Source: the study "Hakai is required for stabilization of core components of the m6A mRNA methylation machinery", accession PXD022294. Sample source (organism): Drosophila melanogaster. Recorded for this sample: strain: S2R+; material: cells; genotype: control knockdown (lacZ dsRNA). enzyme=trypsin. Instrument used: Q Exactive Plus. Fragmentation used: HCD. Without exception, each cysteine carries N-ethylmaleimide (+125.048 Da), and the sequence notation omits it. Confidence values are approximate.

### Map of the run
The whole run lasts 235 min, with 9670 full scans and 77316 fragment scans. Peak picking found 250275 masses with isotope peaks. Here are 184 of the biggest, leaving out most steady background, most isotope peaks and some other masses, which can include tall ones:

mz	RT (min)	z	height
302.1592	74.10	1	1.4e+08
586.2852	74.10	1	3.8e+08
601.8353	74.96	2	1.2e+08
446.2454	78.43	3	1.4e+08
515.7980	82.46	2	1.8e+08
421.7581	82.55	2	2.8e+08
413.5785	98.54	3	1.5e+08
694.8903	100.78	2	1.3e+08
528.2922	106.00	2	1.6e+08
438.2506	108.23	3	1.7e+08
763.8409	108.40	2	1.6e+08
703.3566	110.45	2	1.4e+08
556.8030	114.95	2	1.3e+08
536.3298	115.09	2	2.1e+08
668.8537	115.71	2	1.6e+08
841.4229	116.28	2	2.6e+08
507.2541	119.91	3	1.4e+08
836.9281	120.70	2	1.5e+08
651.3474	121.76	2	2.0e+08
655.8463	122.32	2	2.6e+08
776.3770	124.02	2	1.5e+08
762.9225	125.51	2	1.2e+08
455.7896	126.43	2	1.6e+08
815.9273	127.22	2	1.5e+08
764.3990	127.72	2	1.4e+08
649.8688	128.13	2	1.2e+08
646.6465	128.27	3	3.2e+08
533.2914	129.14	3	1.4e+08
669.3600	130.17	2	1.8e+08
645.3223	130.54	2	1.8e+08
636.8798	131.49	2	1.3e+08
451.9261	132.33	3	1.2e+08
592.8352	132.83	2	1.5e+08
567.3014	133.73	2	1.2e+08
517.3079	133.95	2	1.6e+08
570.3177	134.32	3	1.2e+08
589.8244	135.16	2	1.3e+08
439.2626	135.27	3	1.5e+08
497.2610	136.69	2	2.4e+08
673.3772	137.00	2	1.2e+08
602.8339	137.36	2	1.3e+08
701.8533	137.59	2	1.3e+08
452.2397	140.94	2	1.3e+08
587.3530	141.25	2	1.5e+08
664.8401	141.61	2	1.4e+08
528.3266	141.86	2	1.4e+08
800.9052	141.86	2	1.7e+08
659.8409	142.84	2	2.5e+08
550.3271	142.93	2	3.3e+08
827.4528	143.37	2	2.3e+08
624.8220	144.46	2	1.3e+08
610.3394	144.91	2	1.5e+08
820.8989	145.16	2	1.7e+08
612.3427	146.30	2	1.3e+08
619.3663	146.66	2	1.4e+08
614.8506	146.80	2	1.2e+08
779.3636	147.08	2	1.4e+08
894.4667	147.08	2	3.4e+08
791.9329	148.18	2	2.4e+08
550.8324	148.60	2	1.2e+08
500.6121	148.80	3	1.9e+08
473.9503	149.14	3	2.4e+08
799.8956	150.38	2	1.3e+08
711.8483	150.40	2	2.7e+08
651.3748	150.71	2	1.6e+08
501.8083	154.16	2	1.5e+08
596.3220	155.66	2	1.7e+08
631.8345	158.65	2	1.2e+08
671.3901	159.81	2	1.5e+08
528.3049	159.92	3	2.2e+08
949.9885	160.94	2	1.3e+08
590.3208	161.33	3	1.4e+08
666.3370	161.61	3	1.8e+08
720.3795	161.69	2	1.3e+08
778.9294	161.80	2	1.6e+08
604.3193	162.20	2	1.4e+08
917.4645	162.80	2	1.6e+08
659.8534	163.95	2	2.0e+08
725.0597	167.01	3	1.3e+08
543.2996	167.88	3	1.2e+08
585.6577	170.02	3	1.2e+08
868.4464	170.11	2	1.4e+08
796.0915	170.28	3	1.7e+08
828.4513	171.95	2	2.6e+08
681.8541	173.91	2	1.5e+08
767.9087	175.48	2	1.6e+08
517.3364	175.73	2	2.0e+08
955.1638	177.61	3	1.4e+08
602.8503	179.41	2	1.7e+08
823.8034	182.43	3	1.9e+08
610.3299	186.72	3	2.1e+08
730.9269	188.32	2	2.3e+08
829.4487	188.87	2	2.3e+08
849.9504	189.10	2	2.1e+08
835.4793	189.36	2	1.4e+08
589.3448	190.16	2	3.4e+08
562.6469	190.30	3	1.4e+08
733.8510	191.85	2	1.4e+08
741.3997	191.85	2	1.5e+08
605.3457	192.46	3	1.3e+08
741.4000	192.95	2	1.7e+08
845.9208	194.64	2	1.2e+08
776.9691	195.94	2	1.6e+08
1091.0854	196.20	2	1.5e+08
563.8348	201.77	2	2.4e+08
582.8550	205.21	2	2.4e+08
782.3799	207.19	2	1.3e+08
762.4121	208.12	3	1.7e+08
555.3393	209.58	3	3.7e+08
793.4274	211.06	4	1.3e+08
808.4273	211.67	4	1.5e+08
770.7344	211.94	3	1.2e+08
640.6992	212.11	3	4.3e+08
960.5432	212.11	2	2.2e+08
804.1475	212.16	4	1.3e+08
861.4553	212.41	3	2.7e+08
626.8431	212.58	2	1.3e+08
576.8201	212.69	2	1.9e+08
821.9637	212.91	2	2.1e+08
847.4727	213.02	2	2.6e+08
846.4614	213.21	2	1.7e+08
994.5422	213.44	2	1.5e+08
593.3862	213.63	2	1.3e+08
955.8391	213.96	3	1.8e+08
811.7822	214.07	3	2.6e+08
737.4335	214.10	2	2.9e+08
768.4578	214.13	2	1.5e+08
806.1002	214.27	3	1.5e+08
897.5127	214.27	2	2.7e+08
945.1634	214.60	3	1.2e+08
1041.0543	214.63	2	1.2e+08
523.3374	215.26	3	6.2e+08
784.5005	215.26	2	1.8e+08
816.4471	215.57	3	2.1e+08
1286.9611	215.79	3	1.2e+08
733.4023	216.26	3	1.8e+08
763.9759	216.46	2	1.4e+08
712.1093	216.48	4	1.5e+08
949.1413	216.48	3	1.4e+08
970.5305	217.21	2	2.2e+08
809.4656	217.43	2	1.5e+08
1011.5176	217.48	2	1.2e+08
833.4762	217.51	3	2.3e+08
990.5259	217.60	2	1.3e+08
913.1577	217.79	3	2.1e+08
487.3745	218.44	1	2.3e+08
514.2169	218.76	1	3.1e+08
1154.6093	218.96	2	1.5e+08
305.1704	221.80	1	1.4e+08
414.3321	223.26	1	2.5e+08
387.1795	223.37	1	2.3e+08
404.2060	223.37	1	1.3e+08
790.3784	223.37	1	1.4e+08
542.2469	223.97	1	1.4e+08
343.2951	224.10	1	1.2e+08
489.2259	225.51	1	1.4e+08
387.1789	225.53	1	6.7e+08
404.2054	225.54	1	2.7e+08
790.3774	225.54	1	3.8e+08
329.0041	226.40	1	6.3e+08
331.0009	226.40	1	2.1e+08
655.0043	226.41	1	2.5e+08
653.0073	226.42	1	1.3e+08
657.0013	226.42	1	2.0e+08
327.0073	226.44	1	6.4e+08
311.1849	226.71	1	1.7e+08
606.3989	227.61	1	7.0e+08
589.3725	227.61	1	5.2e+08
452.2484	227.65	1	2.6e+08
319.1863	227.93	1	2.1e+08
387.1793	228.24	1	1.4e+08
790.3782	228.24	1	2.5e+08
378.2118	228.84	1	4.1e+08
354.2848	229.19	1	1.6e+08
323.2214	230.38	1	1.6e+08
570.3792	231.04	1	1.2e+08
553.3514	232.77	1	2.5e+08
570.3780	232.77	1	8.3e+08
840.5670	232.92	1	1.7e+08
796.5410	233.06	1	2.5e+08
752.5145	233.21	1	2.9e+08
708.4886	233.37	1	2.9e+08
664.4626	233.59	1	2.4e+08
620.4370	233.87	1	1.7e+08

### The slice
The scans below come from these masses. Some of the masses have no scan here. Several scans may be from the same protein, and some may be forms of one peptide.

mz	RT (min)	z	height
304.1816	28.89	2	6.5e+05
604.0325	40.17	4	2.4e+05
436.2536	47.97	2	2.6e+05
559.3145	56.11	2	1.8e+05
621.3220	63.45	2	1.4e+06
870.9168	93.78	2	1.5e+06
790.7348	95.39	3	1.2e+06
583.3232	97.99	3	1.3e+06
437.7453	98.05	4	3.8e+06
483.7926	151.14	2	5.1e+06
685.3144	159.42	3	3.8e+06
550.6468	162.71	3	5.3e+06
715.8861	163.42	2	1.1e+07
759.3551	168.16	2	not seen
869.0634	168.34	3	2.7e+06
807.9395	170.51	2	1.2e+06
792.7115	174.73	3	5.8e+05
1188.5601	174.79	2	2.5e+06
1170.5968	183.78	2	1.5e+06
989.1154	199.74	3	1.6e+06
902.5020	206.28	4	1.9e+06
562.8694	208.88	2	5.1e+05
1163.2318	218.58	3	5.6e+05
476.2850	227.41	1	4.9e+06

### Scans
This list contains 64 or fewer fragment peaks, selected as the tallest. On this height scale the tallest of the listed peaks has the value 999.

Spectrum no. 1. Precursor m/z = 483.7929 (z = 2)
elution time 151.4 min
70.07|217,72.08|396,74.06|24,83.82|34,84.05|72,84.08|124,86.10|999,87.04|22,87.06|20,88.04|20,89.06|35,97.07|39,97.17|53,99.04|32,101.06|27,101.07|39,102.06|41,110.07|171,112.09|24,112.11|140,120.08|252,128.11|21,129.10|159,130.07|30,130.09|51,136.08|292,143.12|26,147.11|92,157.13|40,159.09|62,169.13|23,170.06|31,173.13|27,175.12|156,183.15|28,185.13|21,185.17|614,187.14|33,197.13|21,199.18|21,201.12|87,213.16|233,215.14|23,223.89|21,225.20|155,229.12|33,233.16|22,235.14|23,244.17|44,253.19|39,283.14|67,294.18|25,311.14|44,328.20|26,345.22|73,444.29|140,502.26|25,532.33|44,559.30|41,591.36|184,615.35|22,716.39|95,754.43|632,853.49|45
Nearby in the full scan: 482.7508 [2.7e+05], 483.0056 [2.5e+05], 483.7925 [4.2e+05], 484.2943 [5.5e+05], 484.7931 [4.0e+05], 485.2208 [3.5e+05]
Best candidate: LVYFVGLR
Estimated confidence: 99%
From: Uncharacterized protein, isoform D (Dmel\CG3744, Q9VC19)
Explained peaks: 72.08 [immonium V], 86.10 [immonium L/I], 112.09 [immonium R-NH3], 120.08 [immonium F], 136.08 [immonium Y], 175.12 [y1], 185.17 [a2], 213.16 [b2], 283.14 [internal YF-CO], 311.14 [internal YF], 328.20 [y3-NH3], 345.22 [y3], 444.29 [y4], 591.36 [y5], 754.43 [y6], 853.49 [y7]

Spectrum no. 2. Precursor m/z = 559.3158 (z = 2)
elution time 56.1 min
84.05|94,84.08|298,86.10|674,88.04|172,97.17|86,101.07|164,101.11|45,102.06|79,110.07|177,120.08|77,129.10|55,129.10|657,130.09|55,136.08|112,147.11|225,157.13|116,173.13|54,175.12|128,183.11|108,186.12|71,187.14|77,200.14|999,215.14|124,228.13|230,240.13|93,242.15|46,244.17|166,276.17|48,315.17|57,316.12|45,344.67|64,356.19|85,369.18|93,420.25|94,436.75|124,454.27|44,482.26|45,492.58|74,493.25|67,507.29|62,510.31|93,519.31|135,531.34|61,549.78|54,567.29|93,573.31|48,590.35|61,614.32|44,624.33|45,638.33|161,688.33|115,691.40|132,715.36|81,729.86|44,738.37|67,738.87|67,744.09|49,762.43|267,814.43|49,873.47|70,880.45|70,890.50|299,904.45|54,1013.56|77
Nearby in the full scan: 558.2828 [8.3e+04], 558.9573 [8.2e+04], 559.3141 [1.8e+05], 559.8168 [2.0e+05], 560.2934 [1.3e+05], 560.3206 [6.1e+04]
Best candidate: NIQATAVTTAK
Estimated confidence: 99%
From: Germ cell nuclear acidic protein (Gcna, Q7KW09)
Explained peaks: 84.05 [immonium Q-NH3], 84.08 [immonium K-NH3], 86.10 [immonium L/I], 101.07 [immonium Q], 101.11 [immonium K], 129.10 [y1-H2O], 130.09 [y1-NH3], 147.11 [y1], 200.14 [a2], 228.13 [b2], 242.15 [internal IQ], 356.19 [b3], 420.25 [y4], 436.75 [y9-H2O(2+)], 519.31 [y5], 590.35 [y6], 691.40 [y7], 762.43 [y8], 873.47 [y9-NH3], 890.50 [y9]

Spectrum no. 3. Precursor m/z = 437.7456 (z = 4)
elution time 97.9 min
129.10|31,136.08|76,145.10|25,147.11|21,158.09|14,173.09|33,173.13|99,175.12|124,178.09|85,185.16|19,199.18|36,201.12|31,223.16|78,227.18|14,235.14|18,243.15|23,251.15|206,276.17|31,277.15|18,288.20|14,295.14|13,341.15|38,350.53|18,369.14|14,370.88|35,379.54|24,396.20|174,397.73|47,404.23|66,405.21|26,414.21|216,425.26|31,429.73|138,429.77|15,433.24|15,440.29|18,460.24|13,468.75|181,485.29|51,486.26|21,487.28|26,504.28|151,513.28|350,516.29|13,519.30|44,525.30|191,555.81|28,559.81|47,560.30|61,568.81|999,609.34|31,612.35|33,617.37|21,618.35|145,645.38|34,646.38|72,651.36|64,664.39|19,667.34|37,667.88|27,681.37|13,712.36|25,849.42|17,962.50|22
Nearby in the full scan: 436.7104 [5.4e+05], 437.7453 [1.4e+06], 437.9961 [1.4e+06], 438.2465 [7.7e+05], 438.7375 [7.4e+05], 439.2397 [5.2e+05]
Best candidate: HLYVVSLERPEHIR
Estimated confidence: 99%
From: Uncharacterized protein, isoform D (Dmel\CG3744, Q9VC19)
Explained peaks: 136.08 [immonium Y], 158.09 [y1-NH3], 173.13 [internal SL-CO], 175.12 [y1], 201.12 [internal SL], 223.16 [a2], 251.15 [b2], 277.15 [internal LY], 288.20 [y2], 350.53 [y8(3+)], 379.54 [y9(3+)], 396.20 [b3-H2O], 397.73 [b7-H2O(2+)], 404.23 [y6(2+)], 414.21 [b3], 425.26 [y3], 433.24 [p-H2O(4+)], 460.24 [y7-NH3(2+)], 468.75 [y7(2+)], 485.29 [a4], 513.28 [b4], 516.29 [y8-H2O(2+)], 525.30 [y8(2+)], 559.81 [y9-H2O(2+)], 560.30 [y9-NH3(2+)], 568.81 [y9(2+)], 609.34 [y10-H2O(2+)], 612.35 [b5], 618.35 [y10(2+)], 651.36 [y5], 667.88 [y11(2+)], 681.37 [b6-H2O]

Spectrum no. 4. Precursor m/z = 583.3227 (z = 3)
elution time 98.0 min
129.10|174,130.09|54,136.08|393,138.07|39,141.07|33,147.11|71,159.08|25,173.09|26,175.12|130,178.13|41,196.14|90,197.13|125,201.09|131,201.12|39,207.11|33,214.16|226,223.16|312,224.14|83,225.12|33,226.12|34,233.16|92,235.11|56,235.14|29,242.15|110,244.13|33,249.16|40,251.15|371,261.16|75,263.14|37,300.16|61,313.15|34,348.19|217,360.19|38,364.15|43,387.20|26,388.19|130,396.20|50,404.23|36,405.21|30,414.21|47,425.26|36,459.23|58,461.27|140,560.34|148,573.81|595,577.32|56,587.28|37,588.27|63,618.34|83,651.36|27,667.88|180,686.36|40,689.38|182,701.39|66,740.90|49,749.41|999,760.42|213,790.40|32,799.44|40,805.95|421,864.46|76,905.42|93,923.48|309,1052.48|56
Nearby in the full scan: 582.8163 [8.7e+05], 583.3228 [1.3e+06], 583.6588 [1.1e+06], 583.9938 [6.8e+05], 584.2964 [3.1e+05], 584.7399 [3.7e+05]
Same neutral mass as scan 3, at another charge and at about the same time. The peaks in common include scan 3's b2, b3, y1, y3, y5, y6(2+), y10(2+) and y11(2+).
Best candidate: HLYVVSLERPEHIR
Estimated confidence: 99%
From: Uncharacterized protein, isoform D (Dmel\CG3744, Q9VC19)
Explained peaks: 136.08 [immonium Y], 175.12 [y1], 201.12 [internal SL], 223.16 [a2], 235.14 [internal YV-CO], 251.15 [b2], 263.14 [internal YV], 396.20 [b3-H2O], 404.23 [y6(2+)], 414.21 [b3], 425.26 [y3], 577.32 [p-H2O(3+)], 618.34 [y10(2+)], 651.36 [y5], 667.88 [y11(2+)], 740.90 [y12-NH3(2+)], 749.41 [y12(2+)], 805.95 [y13(2+)]

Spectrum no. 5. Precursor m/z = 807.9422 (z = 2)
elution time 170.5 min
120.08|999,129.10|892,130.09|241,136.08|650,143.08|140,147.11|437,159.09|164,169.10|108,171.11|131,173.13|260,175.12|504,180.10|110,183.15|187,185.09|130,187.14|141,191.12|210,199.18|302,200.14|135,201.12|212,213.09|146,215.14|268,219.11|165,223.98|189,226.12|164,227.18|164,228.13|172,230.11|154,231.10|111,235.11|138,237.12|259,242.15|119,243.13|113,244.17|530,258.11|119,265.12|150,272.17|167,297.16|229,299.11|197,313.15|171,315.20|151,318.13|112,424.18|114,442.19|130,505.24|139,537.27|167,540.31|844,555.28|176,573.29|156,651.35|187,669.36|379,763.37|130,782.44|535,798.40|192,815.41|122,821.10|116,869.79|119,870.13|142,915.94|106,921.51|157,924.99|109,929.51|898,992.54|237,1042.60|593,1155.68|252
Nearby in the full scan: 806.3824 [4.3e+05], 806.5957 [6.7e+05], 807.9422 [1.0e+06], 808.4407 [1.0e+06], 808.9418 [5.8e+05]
Best candidate: AASTELLFLEPQAPK
Estimated confidence: 99%
From: protein-tyrosine-phosphatase (Pez, Q9V3V3)
Explained peaks: 120.08 [immonium F], 129.10 [y1-H2O], 130.09 [y1-NH3], 143.08 [b2], 147.11 [y1], 169.10 [internal AP], 199.18 [internal LL-CO], 213.09 [internal TE-H2O], 215.14 [internal EL-CO], 226.12 [internal PQ], 227.18 [internal LL], 230.11 [b3], 231.10 [internal TE], 243.13 [internal EL], 244.17 [y2], 297.16 [internal PQA], 313.15 [b4-H2O], 315.20 [y3], 318.13 [internal STE], 442.19 [b5-H2O], 540.31 [y5], 555.28 [b6-H2O], 573.29 [b6], 651.35 [y6-H2O], 669.36 [y6], 782.44 [y7], 929.51 [y8], 1042.60 [y9], 1155.68 [y10]

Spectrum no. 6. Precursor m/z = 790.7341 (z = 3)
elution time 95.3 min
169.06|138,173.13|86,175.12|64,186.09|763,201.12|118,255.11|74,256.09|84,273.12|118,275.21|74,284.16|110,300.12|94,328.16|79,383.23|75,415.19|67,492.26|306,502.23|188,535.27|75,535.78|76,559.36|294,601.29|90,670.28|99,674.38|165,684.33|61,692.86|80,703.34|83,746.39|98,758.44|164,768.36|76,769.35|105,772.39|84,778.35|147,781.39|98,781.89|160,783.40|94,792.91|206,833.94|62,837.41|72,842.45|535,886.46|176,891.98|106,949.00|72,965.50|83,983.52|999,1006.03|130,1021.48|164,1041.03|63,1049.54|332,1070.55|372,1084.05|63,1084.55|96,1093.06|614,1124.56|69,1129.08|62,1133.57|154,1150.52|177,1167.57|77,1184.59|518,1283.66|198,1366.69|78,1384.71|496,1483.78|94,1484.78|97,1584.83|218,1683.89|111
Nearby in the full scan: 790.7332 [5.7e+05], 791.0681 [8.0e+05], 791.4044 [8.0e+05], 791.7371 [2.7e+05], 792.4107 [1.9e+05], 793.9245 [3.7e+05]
Best candidate: NASSNNVVTVTVNSPPDDGNIKK
Estimated confidence: 99%
From: protein-tyrosine-phosphatase (Pez, Q9V3V3)
Explained peaks: 169.06 [b2-NH3], 173.13 [internal VT-CO], 186.09 [b2], 201.12 [internal VT], 255.11 [b3-H2O], 256.09 [b3-NH3], 273.12 [b3], 275.21 [y2], 328.16 [internal NNV], 415.19 [internal SNNV], 492.26 [y9(2+)], 535.78 [y10(2+)], 559.36 [y5], 670.28 [b7-NH3], 674.38 [y6], 692.86 [y13(2+)], 768.36 [b8-H2O], 769.35 [b8-NH3], 772.39 [y7-NH3], 792.91 [y15(2+)], 833.94 [y16-NH3(2+)], 842.45 [y16(2+)], 886.46 [y8], 891.98 [y17(2+)], 949.00 [y18(2+)], 965.50 [y9-H2O], 983.52 [y9], 1006.03 [y19(2+)], 1041.03 [y20-NH3(2+)], 1049.54 [y20(2+)], 1070.55 [y10], 1084.05 [y21-H2O(2+)], 1084.55 [y21-NH3(2+)], 1093.06 [y21(2+)], 1167.57 [y11-NH3], 1184.59 [y11], 1283.66 [y12], 1366.69 [y13-H2O], 1384.71 [y13], 1483.78 [y14], 1484.78 [y14 13C], 1584.83 [y15], 1683.89 [y16]

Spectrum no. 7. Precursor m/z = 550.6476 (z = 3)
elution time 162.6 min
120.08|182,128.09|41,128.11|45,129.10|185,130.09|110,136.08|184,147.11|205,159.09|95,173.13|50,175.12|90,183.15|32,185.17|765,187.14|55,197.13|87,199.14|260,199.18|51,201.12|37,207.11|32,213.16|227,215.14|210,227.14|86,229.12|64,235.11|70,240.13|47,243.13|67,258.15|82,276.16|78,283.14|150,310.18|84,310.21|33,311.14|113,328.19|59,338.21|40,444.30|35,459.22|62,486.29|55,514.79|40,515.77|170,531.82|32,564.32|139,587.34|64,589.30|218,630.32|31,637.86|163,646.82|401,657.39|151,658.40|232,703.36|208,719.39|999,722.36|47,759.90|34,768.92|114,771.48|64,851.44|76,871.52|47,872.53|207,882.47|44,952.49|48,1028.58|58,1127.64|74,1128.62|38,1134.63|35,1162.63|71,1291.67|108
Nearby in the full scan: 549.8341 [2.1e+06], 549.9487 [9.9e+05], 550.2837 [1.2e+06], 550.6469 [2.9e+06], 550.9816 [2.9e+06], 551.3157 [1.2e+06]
Relative to scan 1, the neutral mass is about 683.35 Da heavier. Shared peaks include scan 1's b2. Shifted by that mass: that scan's y3 to 1028.58 (y9 here), y4 to 1127.64 (y10 here).
Best candidate: LVYFVGLRDTPLEK
Estimated confidence: 99%
From: Uncharacterized protein, isoform D (Dmel\CG3744, Q9VC19)
Explained peaks: 120.08 [immonium F], 129.10 [y1-H2O], 130.09 [y1-NH3], 136.08 [immonium Y], 147.11 [y1], 185.17 [a2], 213.16 [b2], 215.14 [internal LE-CO], 243.13 [internal LE], 258.15 [y2-H2O], 276.16 [y2], 283.14 [internal YF-CO], 311.14 [internal YF], 486.29 [y4], 514.79 [y9(2+)], 564.32 [y10(2+)], 587.34 [y5], 637.86 [y11(2+)], 719.39 [y12(2+)], 768.92 [y13(2+)], 1028.58 [y9], 1127.64 [y10]

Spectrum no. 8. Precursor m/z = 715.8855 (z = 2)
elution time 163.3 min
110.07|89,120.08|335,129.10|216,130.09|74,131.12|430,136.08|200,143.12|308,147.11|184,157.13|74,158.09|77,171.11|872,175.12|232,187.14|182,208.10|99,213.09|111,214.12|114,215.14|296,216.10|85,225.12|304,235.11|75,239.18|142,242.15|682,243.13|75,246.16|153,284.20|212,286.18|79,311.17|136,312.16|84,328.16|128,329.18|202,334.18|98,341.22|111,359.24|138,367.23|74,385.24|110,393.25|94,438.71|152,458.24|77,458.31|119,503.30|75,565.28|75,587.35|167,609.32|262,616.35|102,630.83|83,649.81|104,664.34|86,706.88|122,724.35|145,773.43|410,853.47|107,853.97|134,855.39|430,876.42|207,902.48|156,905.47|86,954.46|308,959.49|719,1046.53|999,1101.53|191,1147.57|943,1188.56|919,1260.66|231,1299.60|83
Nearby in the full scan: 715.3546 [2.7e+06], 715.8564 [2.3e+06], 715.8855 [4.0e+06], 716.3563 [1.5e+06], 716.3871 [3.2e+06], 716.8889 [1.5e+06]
Best candidate: VALTSGEWEVLAR
Estimated confidence: 99%
From: Uncharacterized protein, isoform D (Dmel\CG3744, Q9VC19)
Explained peaks: 143.12 [a2], 158.09 [y1-NH3], 171.11 [b2], 175.12 [y1], 187.14 [internal LT-CO], 215.14 [internal LT], 246.16 [y2], 284.20 [b3], 286.18 [internal ALT], 359.24 [y3], 367.23 [b4-H2O], 385.24 [b4], 458.31 [y4], 565.28 [y10-H2O(2+)], 587.35 [y5], 630.83 [y11(2+)], 706.88 [p-H2O(2+)], 773.43 [y6], 902.48 [y7], 959.49 [y8], 1046.53 [y9], 1147.57 [y10], 1260.66 [y11]
Likely co-fragmented peptide: IQSFVMDTDFVK (2+), giving 147.11 [y1], 242.15 [b2], 329.18 [b3], 393.25 [y3], 609.32 [y5], 724.35 [y6], 855.39 [y7], 954.46 [y8], 1101.53 [y9], 1188.56 [y10]

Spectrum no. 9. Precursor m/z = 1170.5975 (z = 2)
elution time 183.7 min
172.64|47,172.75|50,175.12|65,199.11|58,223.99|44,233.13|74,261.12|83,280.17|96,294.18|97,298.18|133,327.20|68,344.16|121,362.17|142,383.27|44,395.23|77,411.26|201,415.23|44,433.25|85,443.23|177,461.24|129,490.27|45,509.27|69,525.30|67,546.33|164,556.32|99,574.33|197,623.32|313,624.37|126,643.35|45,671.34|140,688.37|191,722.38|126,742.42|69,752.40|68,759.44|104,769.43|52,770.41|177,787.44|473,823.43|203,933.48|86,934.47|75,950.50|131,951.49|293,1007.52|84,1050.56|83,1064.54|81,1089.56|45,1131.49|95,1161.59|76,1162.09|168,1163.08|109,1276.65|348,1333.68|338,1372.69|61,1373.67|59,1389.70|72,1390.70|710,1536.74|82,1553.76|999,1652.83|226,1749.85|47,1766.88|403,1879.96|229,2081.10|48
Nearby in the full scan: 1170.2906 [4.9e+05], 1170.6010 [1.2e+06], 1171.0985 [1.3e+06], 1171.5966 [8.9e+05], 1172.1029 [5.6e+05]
Best candidate: YPTVLNVYGGPEVQTVNNTFK
Estimated confidence: 99%
From: Uncharacterized protein, isoform D (Dmel\CG3744, Q9VC19)
Explained peaks: 199.11 [internal PT], 233.13 [a2], 261.12 [b2], 280.17 [internal PTV-H2O], 294.18 [y2], 298.18 [internal PTV], 327.20 [internal VLN], 344.16 [b3-H2O], 362.17 [b3], 395.23 [y3], 411.26 [internal PTVL], 433.25 [a4], 443.23 [b4-H2O], 461.24 [b4], 490.27 [internal LNVY], 509.27 [y4], 525.30 [internal PTVLN], 546.33 [a5], 556.32 [b5-H2O], 574.33 [b5], 623.32 [y5], 624.37 [internal PTVLNV], 671.34 [b6-NH3], 688.37 [b6], 722.38 [y6], 759.44 [a7], 769.43 [b7-H2O], 770.41 [b7-NH3], 787.44 [b7], 823.43 [y7], 933.48 [b8-NH3], 934.47 [y8-NH3], 950.50 [b8], 951.49 [y8], 1007.52 [b9], 1050.56 [y9], 1064.54 [b10], 1161.59 [b11], 1162.09 [p-NH3(2+)], 1276.65 [y11], 1333.68 [y12], 1372.69 [b13-NH3], 1373.67 [y13-NH3], 1389.70 [b13], 1390.70 [y13], 1536.74 [y14-NH3], 1553.76 [y14], 1652.83 [y15], 1749.85 [y16-NH3], 1766.88 [y16], 1879.96 [y17]

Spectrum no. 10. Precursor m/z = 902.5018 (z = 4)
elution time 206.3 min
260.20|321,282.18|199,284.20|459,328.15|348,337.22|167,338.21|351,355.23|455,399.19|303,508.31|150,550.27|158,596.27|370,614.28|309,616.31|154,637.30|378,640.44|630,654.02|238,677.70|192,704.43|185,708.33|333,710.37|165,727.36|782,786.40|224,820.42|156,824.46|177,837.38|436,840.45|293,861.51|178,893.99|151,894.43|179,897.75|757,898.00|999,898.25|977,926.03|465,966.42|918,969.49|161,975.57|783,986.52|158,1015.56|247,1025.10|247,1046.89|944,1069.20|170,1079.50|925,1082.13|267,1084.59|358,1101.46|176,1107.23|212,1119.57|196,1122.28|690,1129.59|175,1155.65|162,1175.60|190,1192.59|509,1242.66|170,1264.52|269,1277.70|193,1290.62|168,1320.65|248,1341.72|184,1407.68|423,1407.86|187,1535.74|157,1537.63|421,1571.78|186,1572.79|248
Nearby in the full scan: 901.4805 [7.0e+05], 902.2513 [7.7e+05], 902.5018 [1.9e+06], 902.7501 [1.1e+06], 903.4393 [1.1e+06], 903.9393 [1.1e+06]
Best candidate: QILLGAEAKENEFNVVEVNTPKDSVQIPIAVLK at M+1
Estimated confidence: 90%
From: Nucleoplasmin-like protein (Nlp, Q27415)
Explained peaks: 260.20 [y2], 282.18 [internal PIA], 284.20 [internal LLG], 337.22 [b3-H2O], 338.21 [b3-NH3], 355.23 [b3], 508.31 [b5-NH3], 640.44 [y6], 704.43 [y13(2+)], 820.42 [b15-NH3(2+)], 861.51 [y16(2+)], 897.75 [p-H2O(4+)], 898.00 [p-NH3(4+)], 898.25 [p-NH3(4+) 13C], 926.03 [y17(2+)], 975.57 [y18(2+)], 1025.10 [y19(2+)], 1046.89 [y29(3+)], 1082.13 [y20(2+)], 1084.59 [y30(3+)], 1122.28 [y31(3+)], 1155.65 [y21(2+)], 1341.72 [y24(2+)], 1407.86 [y13]

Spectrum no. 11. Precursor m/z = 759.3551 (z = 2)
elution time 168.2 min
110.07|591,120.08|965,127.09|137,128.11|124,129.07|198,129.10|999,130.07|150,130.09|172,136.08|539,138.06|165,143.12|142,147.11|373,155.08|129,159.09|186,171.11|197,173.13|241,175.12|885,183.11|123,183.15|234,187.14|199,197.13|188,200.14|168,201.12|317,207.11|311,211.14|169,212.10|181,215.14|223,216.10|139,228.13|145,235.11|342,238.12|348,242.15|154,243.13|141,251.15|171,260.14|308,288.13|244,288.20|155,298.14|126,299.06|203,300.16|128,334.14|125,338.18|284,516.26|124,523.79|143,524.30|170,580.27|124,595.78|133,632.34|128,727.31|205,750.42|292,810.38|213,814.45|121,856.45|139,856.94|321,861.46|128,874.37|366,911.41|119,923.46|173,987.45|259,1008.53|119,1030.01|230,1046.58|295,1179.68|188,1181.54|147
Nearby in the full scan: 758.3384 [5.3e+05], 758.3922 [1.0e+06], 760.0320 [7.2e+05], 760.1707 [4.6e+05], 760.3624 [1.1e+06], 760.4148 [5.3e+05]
Best candidate: LSDSQLFM(+15.99)EFER
Estimated confidence: 80%
From: protein-tyrosine-phosphatase (Pez, Q9V3V3), if the peptide is right
Explained peaks: 120.08 [immonium F], 173.13 [a2], 175.12 [y1], 183.11 [b2-H2O], 201.12 [b2], 298.14 [b3-H2O], 580.27 [y4], 727.31 [y5], 810.38 [y6-CH4SO], 874.37 [y6], 923.46 [y7-CH4SO], 987.45 [y7]

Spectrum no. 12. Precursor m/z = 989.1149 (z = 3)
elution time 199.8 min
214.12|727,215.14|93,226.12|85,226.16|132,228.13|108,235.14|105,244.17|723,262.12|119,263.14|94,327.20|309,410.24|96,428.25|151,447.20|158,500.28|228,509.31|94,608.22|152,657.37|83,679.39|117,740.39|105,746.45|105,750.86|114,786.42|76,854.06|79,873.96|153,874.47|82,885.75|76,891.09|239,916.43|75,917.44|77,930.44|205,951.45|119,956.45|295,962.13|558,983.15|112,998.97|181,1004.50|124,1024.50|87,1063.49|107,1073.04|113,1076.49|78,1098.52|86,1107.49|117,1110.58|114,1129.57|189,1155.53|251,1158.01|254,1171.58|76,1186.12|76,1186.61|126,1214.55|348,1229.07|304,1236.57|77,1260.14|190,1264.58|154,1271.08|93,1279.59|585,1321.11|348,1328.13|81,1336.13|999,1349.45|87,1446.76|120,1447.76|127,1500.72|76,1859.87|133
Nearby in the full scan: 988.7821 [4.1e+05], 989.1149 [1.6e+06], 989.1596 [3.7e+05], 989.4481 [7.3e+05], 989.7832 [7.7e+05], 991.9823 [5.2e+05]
Best candidate: none found

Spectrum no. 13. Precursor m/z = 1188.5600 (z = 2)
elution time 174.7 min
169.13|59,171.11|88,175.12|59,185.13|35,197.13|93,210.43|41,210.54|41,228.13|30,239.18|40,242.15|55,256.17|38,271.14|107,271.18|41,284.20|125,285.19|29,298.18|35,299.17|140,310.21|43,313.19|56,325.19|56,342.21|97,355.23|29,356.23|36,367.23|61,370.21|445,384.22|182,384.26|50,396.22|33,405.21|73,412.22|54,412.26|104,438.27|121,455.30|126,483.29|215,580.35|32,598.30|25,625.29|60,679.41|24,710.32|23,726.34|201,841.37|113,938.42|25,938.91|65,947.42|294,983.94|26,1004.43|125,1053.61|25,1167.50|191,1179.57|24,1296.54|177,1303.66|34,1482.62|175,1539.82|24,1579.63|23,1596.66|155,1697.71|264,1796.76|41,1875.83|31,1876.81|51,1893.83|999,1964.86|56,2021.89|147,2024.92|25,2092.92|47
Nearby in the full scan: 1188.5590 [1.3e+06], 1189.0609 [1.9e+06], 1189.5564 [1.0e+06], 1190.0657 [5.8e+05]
Best candidate: VAIAGAPVTNWEYYDTGYTER
Estimated confidence: 99%
From: Uncharacterized protein, isoform D (Dmel\CG3744, Q9VC19)
Explained peaks: 169.13 [internal PV-CO], 171.11 [b2], 175.12 [y1], 185.13 [internal AI], 197.13 [internal PV], 242.15 [internal IAG], 256.17 [internal AIA], 284.20 [b3], 298.18 [internal PVT], 313.19 [internal AIAG], 325.19 [internal GAPV], 355.23 [b4], 384.26 [a5], 405.21 [y3], 412.22 [internal PVTN], 412.26 [b5], 455.30 [a6], 483.29 [b6], 580.35 [b7], 598.30 [internal PVTNW], 625.29 [y5], 679.41 [b8], 726.34 [y6], 841.37 [y7], 938.42 [y15-H2O(2+)], 938.91 [y15-NH3(2+)], 947.42 [y15(2+)], 1004.43 [y8], 1167.50 [y9], 1296.54 [y10], 1482.62 [y11], 1579.63 [y12-NH3], 1596.66 [y12], 1697.71 [y13], 1796.76 [y14], 1875.83 [y15-H2O], 1876.81 [y15-NH3], 1893.83 [y15], 1964.86 [y16], 2021.89 [y17], 2092.92 [y18]

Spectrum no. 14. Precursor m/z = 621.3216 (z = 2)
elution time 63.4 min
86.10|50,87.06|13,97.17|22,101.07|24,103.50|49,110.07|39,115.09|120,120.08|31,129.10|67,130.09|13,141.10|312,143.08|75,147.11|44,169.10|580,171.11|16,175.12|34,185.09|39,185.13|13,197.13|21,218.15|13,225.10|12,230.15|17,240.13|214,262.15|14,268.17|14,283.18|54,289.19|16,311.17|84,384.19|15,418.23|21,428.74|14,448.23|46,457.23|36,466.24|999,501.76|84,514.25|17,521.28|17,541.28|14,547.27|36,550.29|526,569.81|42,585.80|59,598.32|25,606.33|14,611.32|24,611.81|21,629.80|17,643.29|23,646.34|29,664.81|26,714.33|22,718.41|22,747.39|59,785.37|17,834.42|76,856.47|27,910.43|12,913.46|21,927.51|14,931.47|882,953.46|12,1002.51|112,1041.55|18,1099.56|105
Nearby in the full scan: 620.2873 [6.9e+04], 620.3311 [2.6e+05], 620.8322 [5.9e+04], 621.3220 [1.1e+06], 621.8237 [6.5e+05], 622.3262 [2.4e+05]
Best candidate: no peptide assigned

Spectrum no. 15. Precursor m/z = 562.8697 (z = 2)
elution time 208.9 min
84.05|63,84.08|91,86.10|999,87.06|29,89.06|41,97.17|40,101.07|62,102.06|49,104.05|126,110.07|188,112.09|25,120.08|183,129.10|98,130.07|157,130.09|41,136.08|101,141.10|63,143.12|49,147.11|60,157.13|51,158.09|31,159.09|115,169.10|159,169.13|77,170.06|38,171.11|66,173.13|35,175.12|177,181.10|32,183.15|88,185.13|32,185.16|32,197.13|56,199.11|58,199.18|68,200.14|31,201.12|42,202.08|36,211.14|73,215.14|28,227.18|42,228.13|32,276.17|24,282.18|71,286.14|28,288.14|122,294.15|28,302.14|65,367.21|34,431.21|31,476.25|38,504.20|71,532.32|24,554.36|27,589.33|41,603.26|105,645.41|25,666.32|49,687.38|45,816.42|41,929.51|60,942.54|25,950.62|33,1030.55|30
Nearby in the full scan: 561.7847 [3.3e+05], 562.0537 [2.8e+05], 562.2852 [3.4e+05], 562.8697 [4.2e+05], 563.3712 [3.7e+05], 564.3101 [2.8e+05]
Best candidate: not identified

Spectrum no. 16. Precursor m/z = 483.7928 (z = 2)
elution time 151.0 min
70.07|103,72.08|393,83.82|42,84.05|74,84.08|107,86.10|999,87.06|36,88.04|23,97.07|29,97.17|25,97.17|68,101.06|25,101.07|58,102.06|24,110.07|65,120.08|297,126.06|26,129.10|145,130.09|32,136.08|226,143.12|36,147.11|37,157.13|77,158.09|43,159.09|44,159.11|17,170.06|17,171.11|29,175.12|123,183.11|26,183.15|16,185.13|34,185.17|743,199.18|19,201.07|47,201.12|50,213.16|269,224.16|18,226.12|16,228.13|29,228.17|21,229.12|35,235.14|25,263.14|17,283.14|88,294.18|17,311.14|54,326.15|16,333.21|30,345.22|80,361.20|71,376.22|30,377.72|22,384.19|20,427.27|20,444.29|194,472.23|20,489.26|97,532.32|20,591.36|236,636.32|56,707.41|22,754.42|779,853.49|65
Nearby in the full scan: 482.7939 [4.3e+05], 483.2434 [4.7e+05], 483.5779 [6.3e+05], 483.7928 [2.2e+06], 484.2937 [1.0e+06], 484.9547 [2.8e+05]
The same precursor as scan 1 and at about the same time. Shared peaks include scan 1's b2, y1, y3, y4, y5, y6 and y7.
Best candidate: LVYFVGLR
Estimated confidence: 99%
From: Uncharacterized protein, isoform D (Dmel\CG3744, Q9VC19)
Explained peaks: 72.08 [immonium V], 86.10 [immonium L/I], 120.08 [immonium F], 136.08 [immonium Y], 143.12 [internal GL-CO], 158.09 [y1-NH3], 171.11 [internal GL], 175.12 [y1], 185.17 [a2], 213.16 [b2], 235.14 [internal VY-CO], 263.14 [internal VY], 283.14 [internal YF-CO], 311.14 [internal YF], 345.22 [y3], 376.22 [b3], 377.72 [y6(2+)], 427.27 [y4-NH3], 444.29 [y4], 591.36 [y5], 754.42 [y6], 853.49 [y7]

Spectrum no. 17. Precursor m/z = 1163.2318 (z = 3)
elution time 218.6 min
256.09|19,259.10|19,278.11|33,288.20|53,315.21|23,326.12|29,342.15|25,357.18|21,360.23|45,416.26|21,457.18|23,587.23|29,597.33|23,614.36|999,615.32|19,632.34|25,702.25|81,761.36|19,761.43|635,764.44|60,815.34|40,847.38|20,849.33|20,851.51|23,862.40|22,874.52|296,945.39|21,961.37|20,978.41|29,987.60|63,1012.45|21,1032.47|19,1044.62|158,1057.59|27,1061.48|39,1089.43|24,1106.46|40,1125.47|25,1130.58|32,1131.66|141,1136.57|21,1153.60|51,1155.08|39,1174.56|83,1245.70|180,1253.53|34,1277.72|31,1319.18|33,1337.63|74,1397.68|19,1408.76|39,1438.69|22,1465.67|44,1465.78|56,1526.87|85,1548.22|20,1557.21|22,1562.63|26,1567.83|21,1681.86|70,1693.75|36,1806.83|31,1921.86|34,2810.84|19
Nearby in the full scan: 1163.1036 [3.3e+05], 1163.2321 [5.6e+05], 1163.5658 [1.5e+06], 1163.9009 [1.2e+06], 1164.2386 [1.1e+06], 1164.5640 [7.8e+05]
Best candidate: LVFPCFNDLYQCLDTGYNSGLLFPTQLR
Estimated confidence: 99%
From: Uncharacterized protein, isoform D (Dmel\CG3744, Q9VC19)
Explained peaks: 259.10 [internal NSG], 278.11 [internal YN], 288.20 [y2], 326.12 [internal PC], 342.15 [internal CL], 360.23 [b3], 416.26 [y3], 457.18 [internal CLD], 587.23 [internal PCFN], 597.33 [y5-NH3], 614.36 [y5], 702.25 [internal PCFND], 761.43 [y6], 815.34 [internal PCFNDL], 874.52 [y7], 987.60 [y8], 1044.62 [y9], 1061.48 [b8], 1131.66 [y10], 1174.56 [b9], 1245.70 [y11], 1337.63 [b10], 1408.76 [y12], 1465.67 [b11], 1465.78 [y13], 1681.86 [y15], 1693.75 [b12], 1806.83 [b13], 1921.86 [b14]

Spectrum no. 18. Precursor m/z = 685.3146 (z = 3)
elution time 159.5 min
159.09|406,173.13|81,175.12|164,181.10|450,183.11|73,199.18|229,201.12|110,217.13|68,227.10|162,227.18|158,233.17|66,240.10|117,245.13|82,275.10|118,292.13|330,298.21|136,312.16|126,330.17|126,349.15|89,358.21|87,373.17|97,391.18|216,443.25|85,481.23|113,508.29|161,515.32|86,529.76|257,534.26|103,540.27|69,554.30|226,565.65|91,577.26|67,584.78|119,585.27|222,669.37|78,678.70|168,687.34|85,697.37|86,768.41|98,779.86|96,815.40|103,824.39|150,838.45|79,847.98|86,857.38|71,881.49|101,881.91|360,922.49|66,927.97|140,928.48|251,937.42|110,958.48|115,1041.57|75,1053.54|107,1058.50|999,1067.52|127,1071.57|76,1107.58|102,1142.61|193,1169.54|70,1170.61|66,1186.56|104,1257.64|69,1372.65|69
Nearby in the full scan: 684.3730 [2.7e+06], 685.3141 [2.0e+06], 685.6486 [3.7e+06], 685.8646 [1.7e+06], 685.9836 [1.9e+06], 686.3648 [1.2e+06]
Best candidate: YQGFWWQPHSNDGIYR
Estimated confidence: 99%
From: Uncharacterized protein, isoform D (Dmel\CG3744, Q9VC19)
Explained peaks: 159.09 [immonium W], 175.12 [y1], 275.10 [b2-NH3], 292.13 [b2], 349.15 [b3], 373.17 [internal WW], 391.18 [internal GFW], 481.23 [y8(2+)], 508.29 [y4], 529.76 [y9(2+)], 577.26 [internal GFWW], 584.78 [y10-H2O(2+)], 585.27 [y10-NH3(2+)], 779.86 [y12(2+)], 824.39 [y7], 881.91 [y14(2+)], 937.42 [y15-NH3(2+)], 1058.50 [y9], 1169.54 [y10-NH3], 1186.56 [y10], 1372.65 [y11]

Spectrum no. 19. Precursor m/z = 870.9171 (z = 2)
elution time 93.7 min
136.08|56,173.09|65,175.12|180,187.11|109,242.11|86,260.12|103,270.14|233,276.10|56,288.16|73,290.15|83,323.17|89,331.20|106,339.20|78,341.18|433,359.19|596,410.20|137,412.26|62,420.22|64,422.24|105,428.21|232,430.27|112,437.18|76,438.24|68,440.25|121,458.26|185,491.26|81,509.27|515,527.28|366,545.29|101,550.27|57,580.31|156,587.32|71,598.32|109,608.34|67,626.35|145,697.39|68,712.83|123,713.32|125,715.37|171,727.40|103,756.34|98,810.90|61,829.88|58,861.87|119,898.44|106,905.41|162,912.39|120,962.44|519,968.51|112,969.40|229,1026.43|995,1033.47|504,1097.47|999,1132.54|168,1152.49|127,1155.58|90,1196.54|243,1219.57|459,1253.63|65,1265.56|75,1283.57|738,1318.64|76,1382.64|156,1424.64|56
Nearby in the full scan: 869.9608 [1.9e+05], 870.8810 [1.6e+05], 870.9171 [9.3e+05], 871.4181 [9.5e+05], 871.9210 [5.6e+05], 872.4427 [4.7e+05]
Best candidate: VSTAVSVAGGTNM(+15.99)LM(+15.99)DR
Estimated confidence: 99%
From: Uncharacterized protein, isoform D (Dmel\CG3744, Q9VC19)
Explained peaks: 173.09 [internal TA], 175.12 [y1], 187.11 [b2], 242.11 [internal STA-H2O], 260.12 [internal STA], 270.14 [b3-H2O], 288.16 [b3], 290.15 [y2], 331.20 [a4], 341.18 [b4-H2O], 359.19 [b4], 430.27 [a5], 437.18 [y3], 440.25 [b5-H2O], 458.26 [b5], 527.28 [b6-H2O], 545.29 [b6], 550.27 [y4], 626.35 [b7-H2O], 697.39 [b8-H2O], 905.41 [y8-CH4SO], 912.39 [y7], 962.44 [y9-CH4SO], 1026.43 [y9], 1033.47 [y10-CH4SO], 1097.47 [y10], 1132.54 [y11-CH4SO], 1196.54 [y11], 1219.57 [y12-CH4SO], 1265.56 [y12-H2O], 1283.57 [y12], 1318.64 [y13-CH4SO], 1382.64 [y13]

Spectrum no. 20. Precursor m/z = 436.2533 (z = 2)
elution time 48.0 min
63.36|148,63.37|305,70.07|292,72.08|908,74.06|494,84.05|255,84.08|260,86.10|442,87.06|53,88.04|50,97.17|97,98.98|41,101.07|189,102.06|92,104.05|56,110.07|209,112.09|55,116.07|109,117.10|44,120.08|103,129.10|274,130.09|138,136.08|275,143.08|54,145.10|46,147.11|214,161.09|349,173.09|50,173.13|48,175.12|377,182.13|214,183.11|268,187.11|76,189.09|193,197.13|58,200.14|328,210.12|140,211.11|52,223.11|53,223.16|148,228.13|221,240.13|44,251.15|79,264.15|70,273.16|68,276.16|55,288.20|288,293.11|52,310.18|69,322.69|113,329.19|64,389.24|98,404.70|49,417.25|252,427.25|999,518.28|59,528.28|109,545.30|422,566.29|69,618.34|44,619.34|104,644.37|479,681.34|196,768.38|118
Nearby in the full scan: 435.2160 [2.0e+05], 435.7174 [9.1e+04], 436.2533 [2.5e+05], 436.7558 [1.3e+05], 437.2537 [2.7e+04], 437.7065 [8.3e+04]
Best candidate: QVVQEIR
Estimated confidence: 80%
Lower-ranked matches: QVVQELR 20%
The sequence fits with Ile and with Leu.
From: Uncharacterized protein, isoform D (Dmel\CG3744, Q9VC19)
Explained peaks under the best match: 72.08 [immonium V], 84.05 [immonium E-H2O], 86.10 [immonium L/I], 101.07 [a1], 102.06 [immonium E], 112.09 [immonium R-NH3], 175.12 [y1], 200.14 [a2], 210.12 [b2-H2O], 211.11 [b2-NH3], 228.13 [b2], 264.15 [y4-H2O(2+)], 273.16 [y4(2+)], 288.20 [y2], 310.18 [b3-NH3], 322.69 [y5(2+)], 417.25 [y3], 427.25 [p-H2O(2+)], 528.28 [y4-NH3], 545.30 [y4], 566.29 [b5-H2O], 644.37 [y5]
Likely co-fragmented peptide: TSYELEK (2+), giving 147.11 [y1], 189.09 [b2], 276.16 [y2], 389.24 [y3], 518.28 [y4], 681.34 [y5], 768.38 [y6]

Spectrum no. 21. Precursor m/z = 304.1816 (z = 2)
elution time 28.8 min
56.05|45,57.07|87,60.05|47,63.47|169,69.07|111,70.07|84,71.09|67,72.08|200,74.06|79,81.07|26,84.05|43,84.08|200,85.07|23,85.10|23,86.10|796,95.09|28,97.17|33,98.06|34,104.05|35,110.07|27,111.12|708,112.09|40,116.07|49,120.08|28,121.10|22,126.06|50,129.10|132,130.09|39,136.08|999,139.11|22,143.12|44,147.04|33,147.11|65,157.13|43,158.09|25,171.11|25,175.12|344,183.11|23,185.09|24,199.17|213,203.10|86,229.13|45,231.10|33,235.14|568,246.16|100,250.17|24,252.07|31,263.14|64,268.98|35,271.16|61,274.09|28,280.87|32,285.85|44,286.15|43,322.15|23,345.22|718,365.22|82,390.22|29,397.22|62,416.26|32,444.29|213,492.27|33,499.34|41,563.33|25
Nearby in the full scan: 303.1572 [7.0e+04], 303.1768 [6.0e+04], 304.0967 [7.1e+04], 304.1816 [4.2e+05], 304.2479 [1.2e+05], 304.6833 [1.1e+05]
Best candidate: unidentified

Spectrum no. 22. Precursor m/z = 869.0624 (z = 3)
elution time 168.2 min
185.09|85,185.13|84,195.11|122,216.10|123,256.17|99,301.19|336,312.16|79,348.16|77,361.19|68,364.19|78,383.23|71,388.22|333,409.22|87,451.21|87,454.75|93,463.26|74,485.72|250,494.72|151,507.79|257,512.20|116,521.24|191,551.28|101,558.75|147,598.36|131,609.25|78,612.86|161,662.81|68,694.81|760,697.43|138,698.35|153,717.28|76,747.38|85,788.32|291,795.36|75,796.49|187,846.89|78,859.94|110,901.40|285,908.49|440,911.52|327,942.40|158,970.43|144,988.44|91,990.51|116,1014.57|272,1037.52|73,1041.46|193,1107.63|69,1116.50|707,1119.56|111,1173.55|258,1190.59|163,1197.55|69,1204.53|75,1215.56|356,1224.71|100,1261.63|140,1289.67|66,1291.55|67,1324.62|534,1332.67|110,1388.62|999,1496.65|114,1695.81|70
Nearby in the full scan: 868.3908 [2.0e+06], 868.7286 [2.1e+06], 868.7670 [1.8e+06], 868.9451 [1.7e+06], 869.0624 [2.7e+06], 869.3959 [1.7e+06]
Best candidate: HSYVDDALSAGVPSYVM(+15.99)QEEFSR at M+2
Estimated confidence: 99%
From: Uncharacterized protein, isoform D (Dmel\CG3744, Q9VC19)
Explained peaks: 185.09 [internal PS], 185.13 [internal AL], 216.10 [internal SAG], 348.16 [internal PSY], 409.22 [y3], 451.21 [b8(2+)], 485.72 [b9-H2O(2+)], 494.72 [b9(2+)], 521.24 [y8(2+)], 558.75 [b11(2+)], 662.81 [y11-CH4SO(2+)], 694.81 [y11(2+)], 717.28 [b6], 788.32 [b7], 795.36 [y6], 901.40 [b8], 942.40 [y7], 970.43 [b9-H2O], 988.44 [b9], 1041.46 [y8], 1116.50 [b11], 1197.55 [b12-H2O], 1204.53 [y9], 1215.56 [b12], 1291.55 [y10], 1324.62 [y11-CH4SO], 1388.62 [y11]

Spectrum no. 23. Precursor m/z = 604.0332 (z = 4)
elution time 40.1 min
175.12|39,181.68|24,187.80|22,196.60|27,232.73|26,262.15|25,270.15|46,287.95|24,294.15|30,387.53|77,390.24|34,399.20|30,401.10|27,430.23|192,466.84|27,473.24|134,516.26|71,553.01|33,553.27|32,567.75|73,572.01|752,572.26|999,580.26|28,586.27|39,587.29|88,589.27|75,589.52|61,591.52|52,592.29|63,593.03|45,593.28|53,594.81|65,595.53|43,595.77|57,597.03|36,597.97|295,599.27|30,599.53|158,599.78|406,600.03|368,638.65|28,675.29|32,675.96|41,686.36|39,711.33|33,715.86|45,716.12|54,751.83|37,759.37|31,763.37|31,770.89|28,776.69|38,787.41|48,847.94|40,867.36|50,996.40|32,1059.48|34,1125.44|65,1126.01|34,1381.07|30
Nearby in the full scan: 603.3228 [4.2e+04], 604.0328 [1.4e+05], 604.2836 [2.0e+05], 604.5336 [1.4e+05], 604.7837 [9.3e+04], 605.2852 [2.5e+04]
Best candidate: unknown

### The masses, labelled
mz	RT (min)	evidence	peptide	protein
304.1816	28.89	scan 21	unknown	-
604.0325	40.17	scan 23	unknown	-
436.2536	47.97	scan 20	QVVQEIR (I or L uncertain)	Uncharacterized protein, isoform D (Q9VC19)
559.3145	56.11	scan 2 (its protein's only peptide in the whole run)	NIQATAVTTAK	Gcna (rests on one peptide)
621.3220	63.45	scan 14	unknown	-
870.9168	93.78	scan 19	VSTAVSVAGGTNM(+15.99)LM(+15.99)DR	Uncharacterized protein, isoform D (Q9VC19)
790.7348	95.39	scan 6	NASSNNVVTVTVNSPPDDGNIKK	Pez
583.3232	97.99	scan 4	HLYVVSLERPEHIR	Uncharacterized protein, isoform D (Q9VC19)
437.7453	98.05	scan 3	HLYVVSLERPEHIR	Uncharacterized protein, isoform D (Q9VC19)
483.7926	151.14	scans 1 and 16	LVYFVGLR	Uncharacterized protein, isoform D (Q9VC19)
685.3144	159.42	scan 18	YQGFWWQPHSNDGIYR	Uncharacterized protein, isoform D (Q9VC19)
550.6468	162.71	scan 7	LVYFVGLRDTPLEK	Uncharacterized protein, isoform D (Q9VC19)
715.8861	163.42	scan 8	VALTSGEWEVLAR	Uncharacterized protein, isoform D (Q9VC19)
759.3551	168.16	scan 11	LSDSQLFM(+15.99)EFER (uncertain)	Pez, if the peptide is right
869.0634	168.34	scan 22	HSYVDDALSAGVPSYVM(+15.99)QEEFSR at M+2	Uncharacterized protein, isoform D (Q9VC19)
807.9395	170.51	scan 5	AASTELLFLEPQAPK	Pez
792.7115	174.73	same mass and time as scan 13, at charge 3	VAIAGAPVTNWEYYDTGYTER	Uncharacterized protein, isoform D (Q9VC19)
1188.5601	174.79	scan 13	VAIAGAPVTNWEYYDTGYTER	Uncharacterized protein, isoform D (Q9VC19)
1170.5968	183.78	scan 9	YPTVLNVYGGPEVQTVNNTFK	Uncharacterized protein, isoform D (Q9VC19)
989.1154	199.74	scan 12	unknown	-
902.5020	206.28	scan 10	QILLGAEAKENEFNVVEVNTPKDSVQIPIAVLK at M+1	Nlp
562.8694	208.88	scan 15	unknown	-
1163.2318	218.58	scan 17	LVFPCFNDLYQCLDTGYNSGLLFPTQLR	Uncharacterized protein, isoform D (Q9VC19)
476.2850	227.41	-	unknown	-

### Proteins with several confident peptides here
- Scans 1, 3, 4, 7, 8, 9, 13, 16, 17, 18, 19, 20 and 22: 11 peptides of Uncharacterized protein, isoform D (Dmel\CG3744, Q9VC19). These scans cover residues 92-108, 232-238, 389-416, 465-503, 729-741, 751-778, 877-897 and 989-1009 of its 1102 residues.
- Scans 5 and 6: 2 peptides of protein-tyrosine-phosphatase (Pez, Q9V3V3). These scans cover residues 775-797 and 803-817 of its 1252 residues. Scan 11 may belong here too.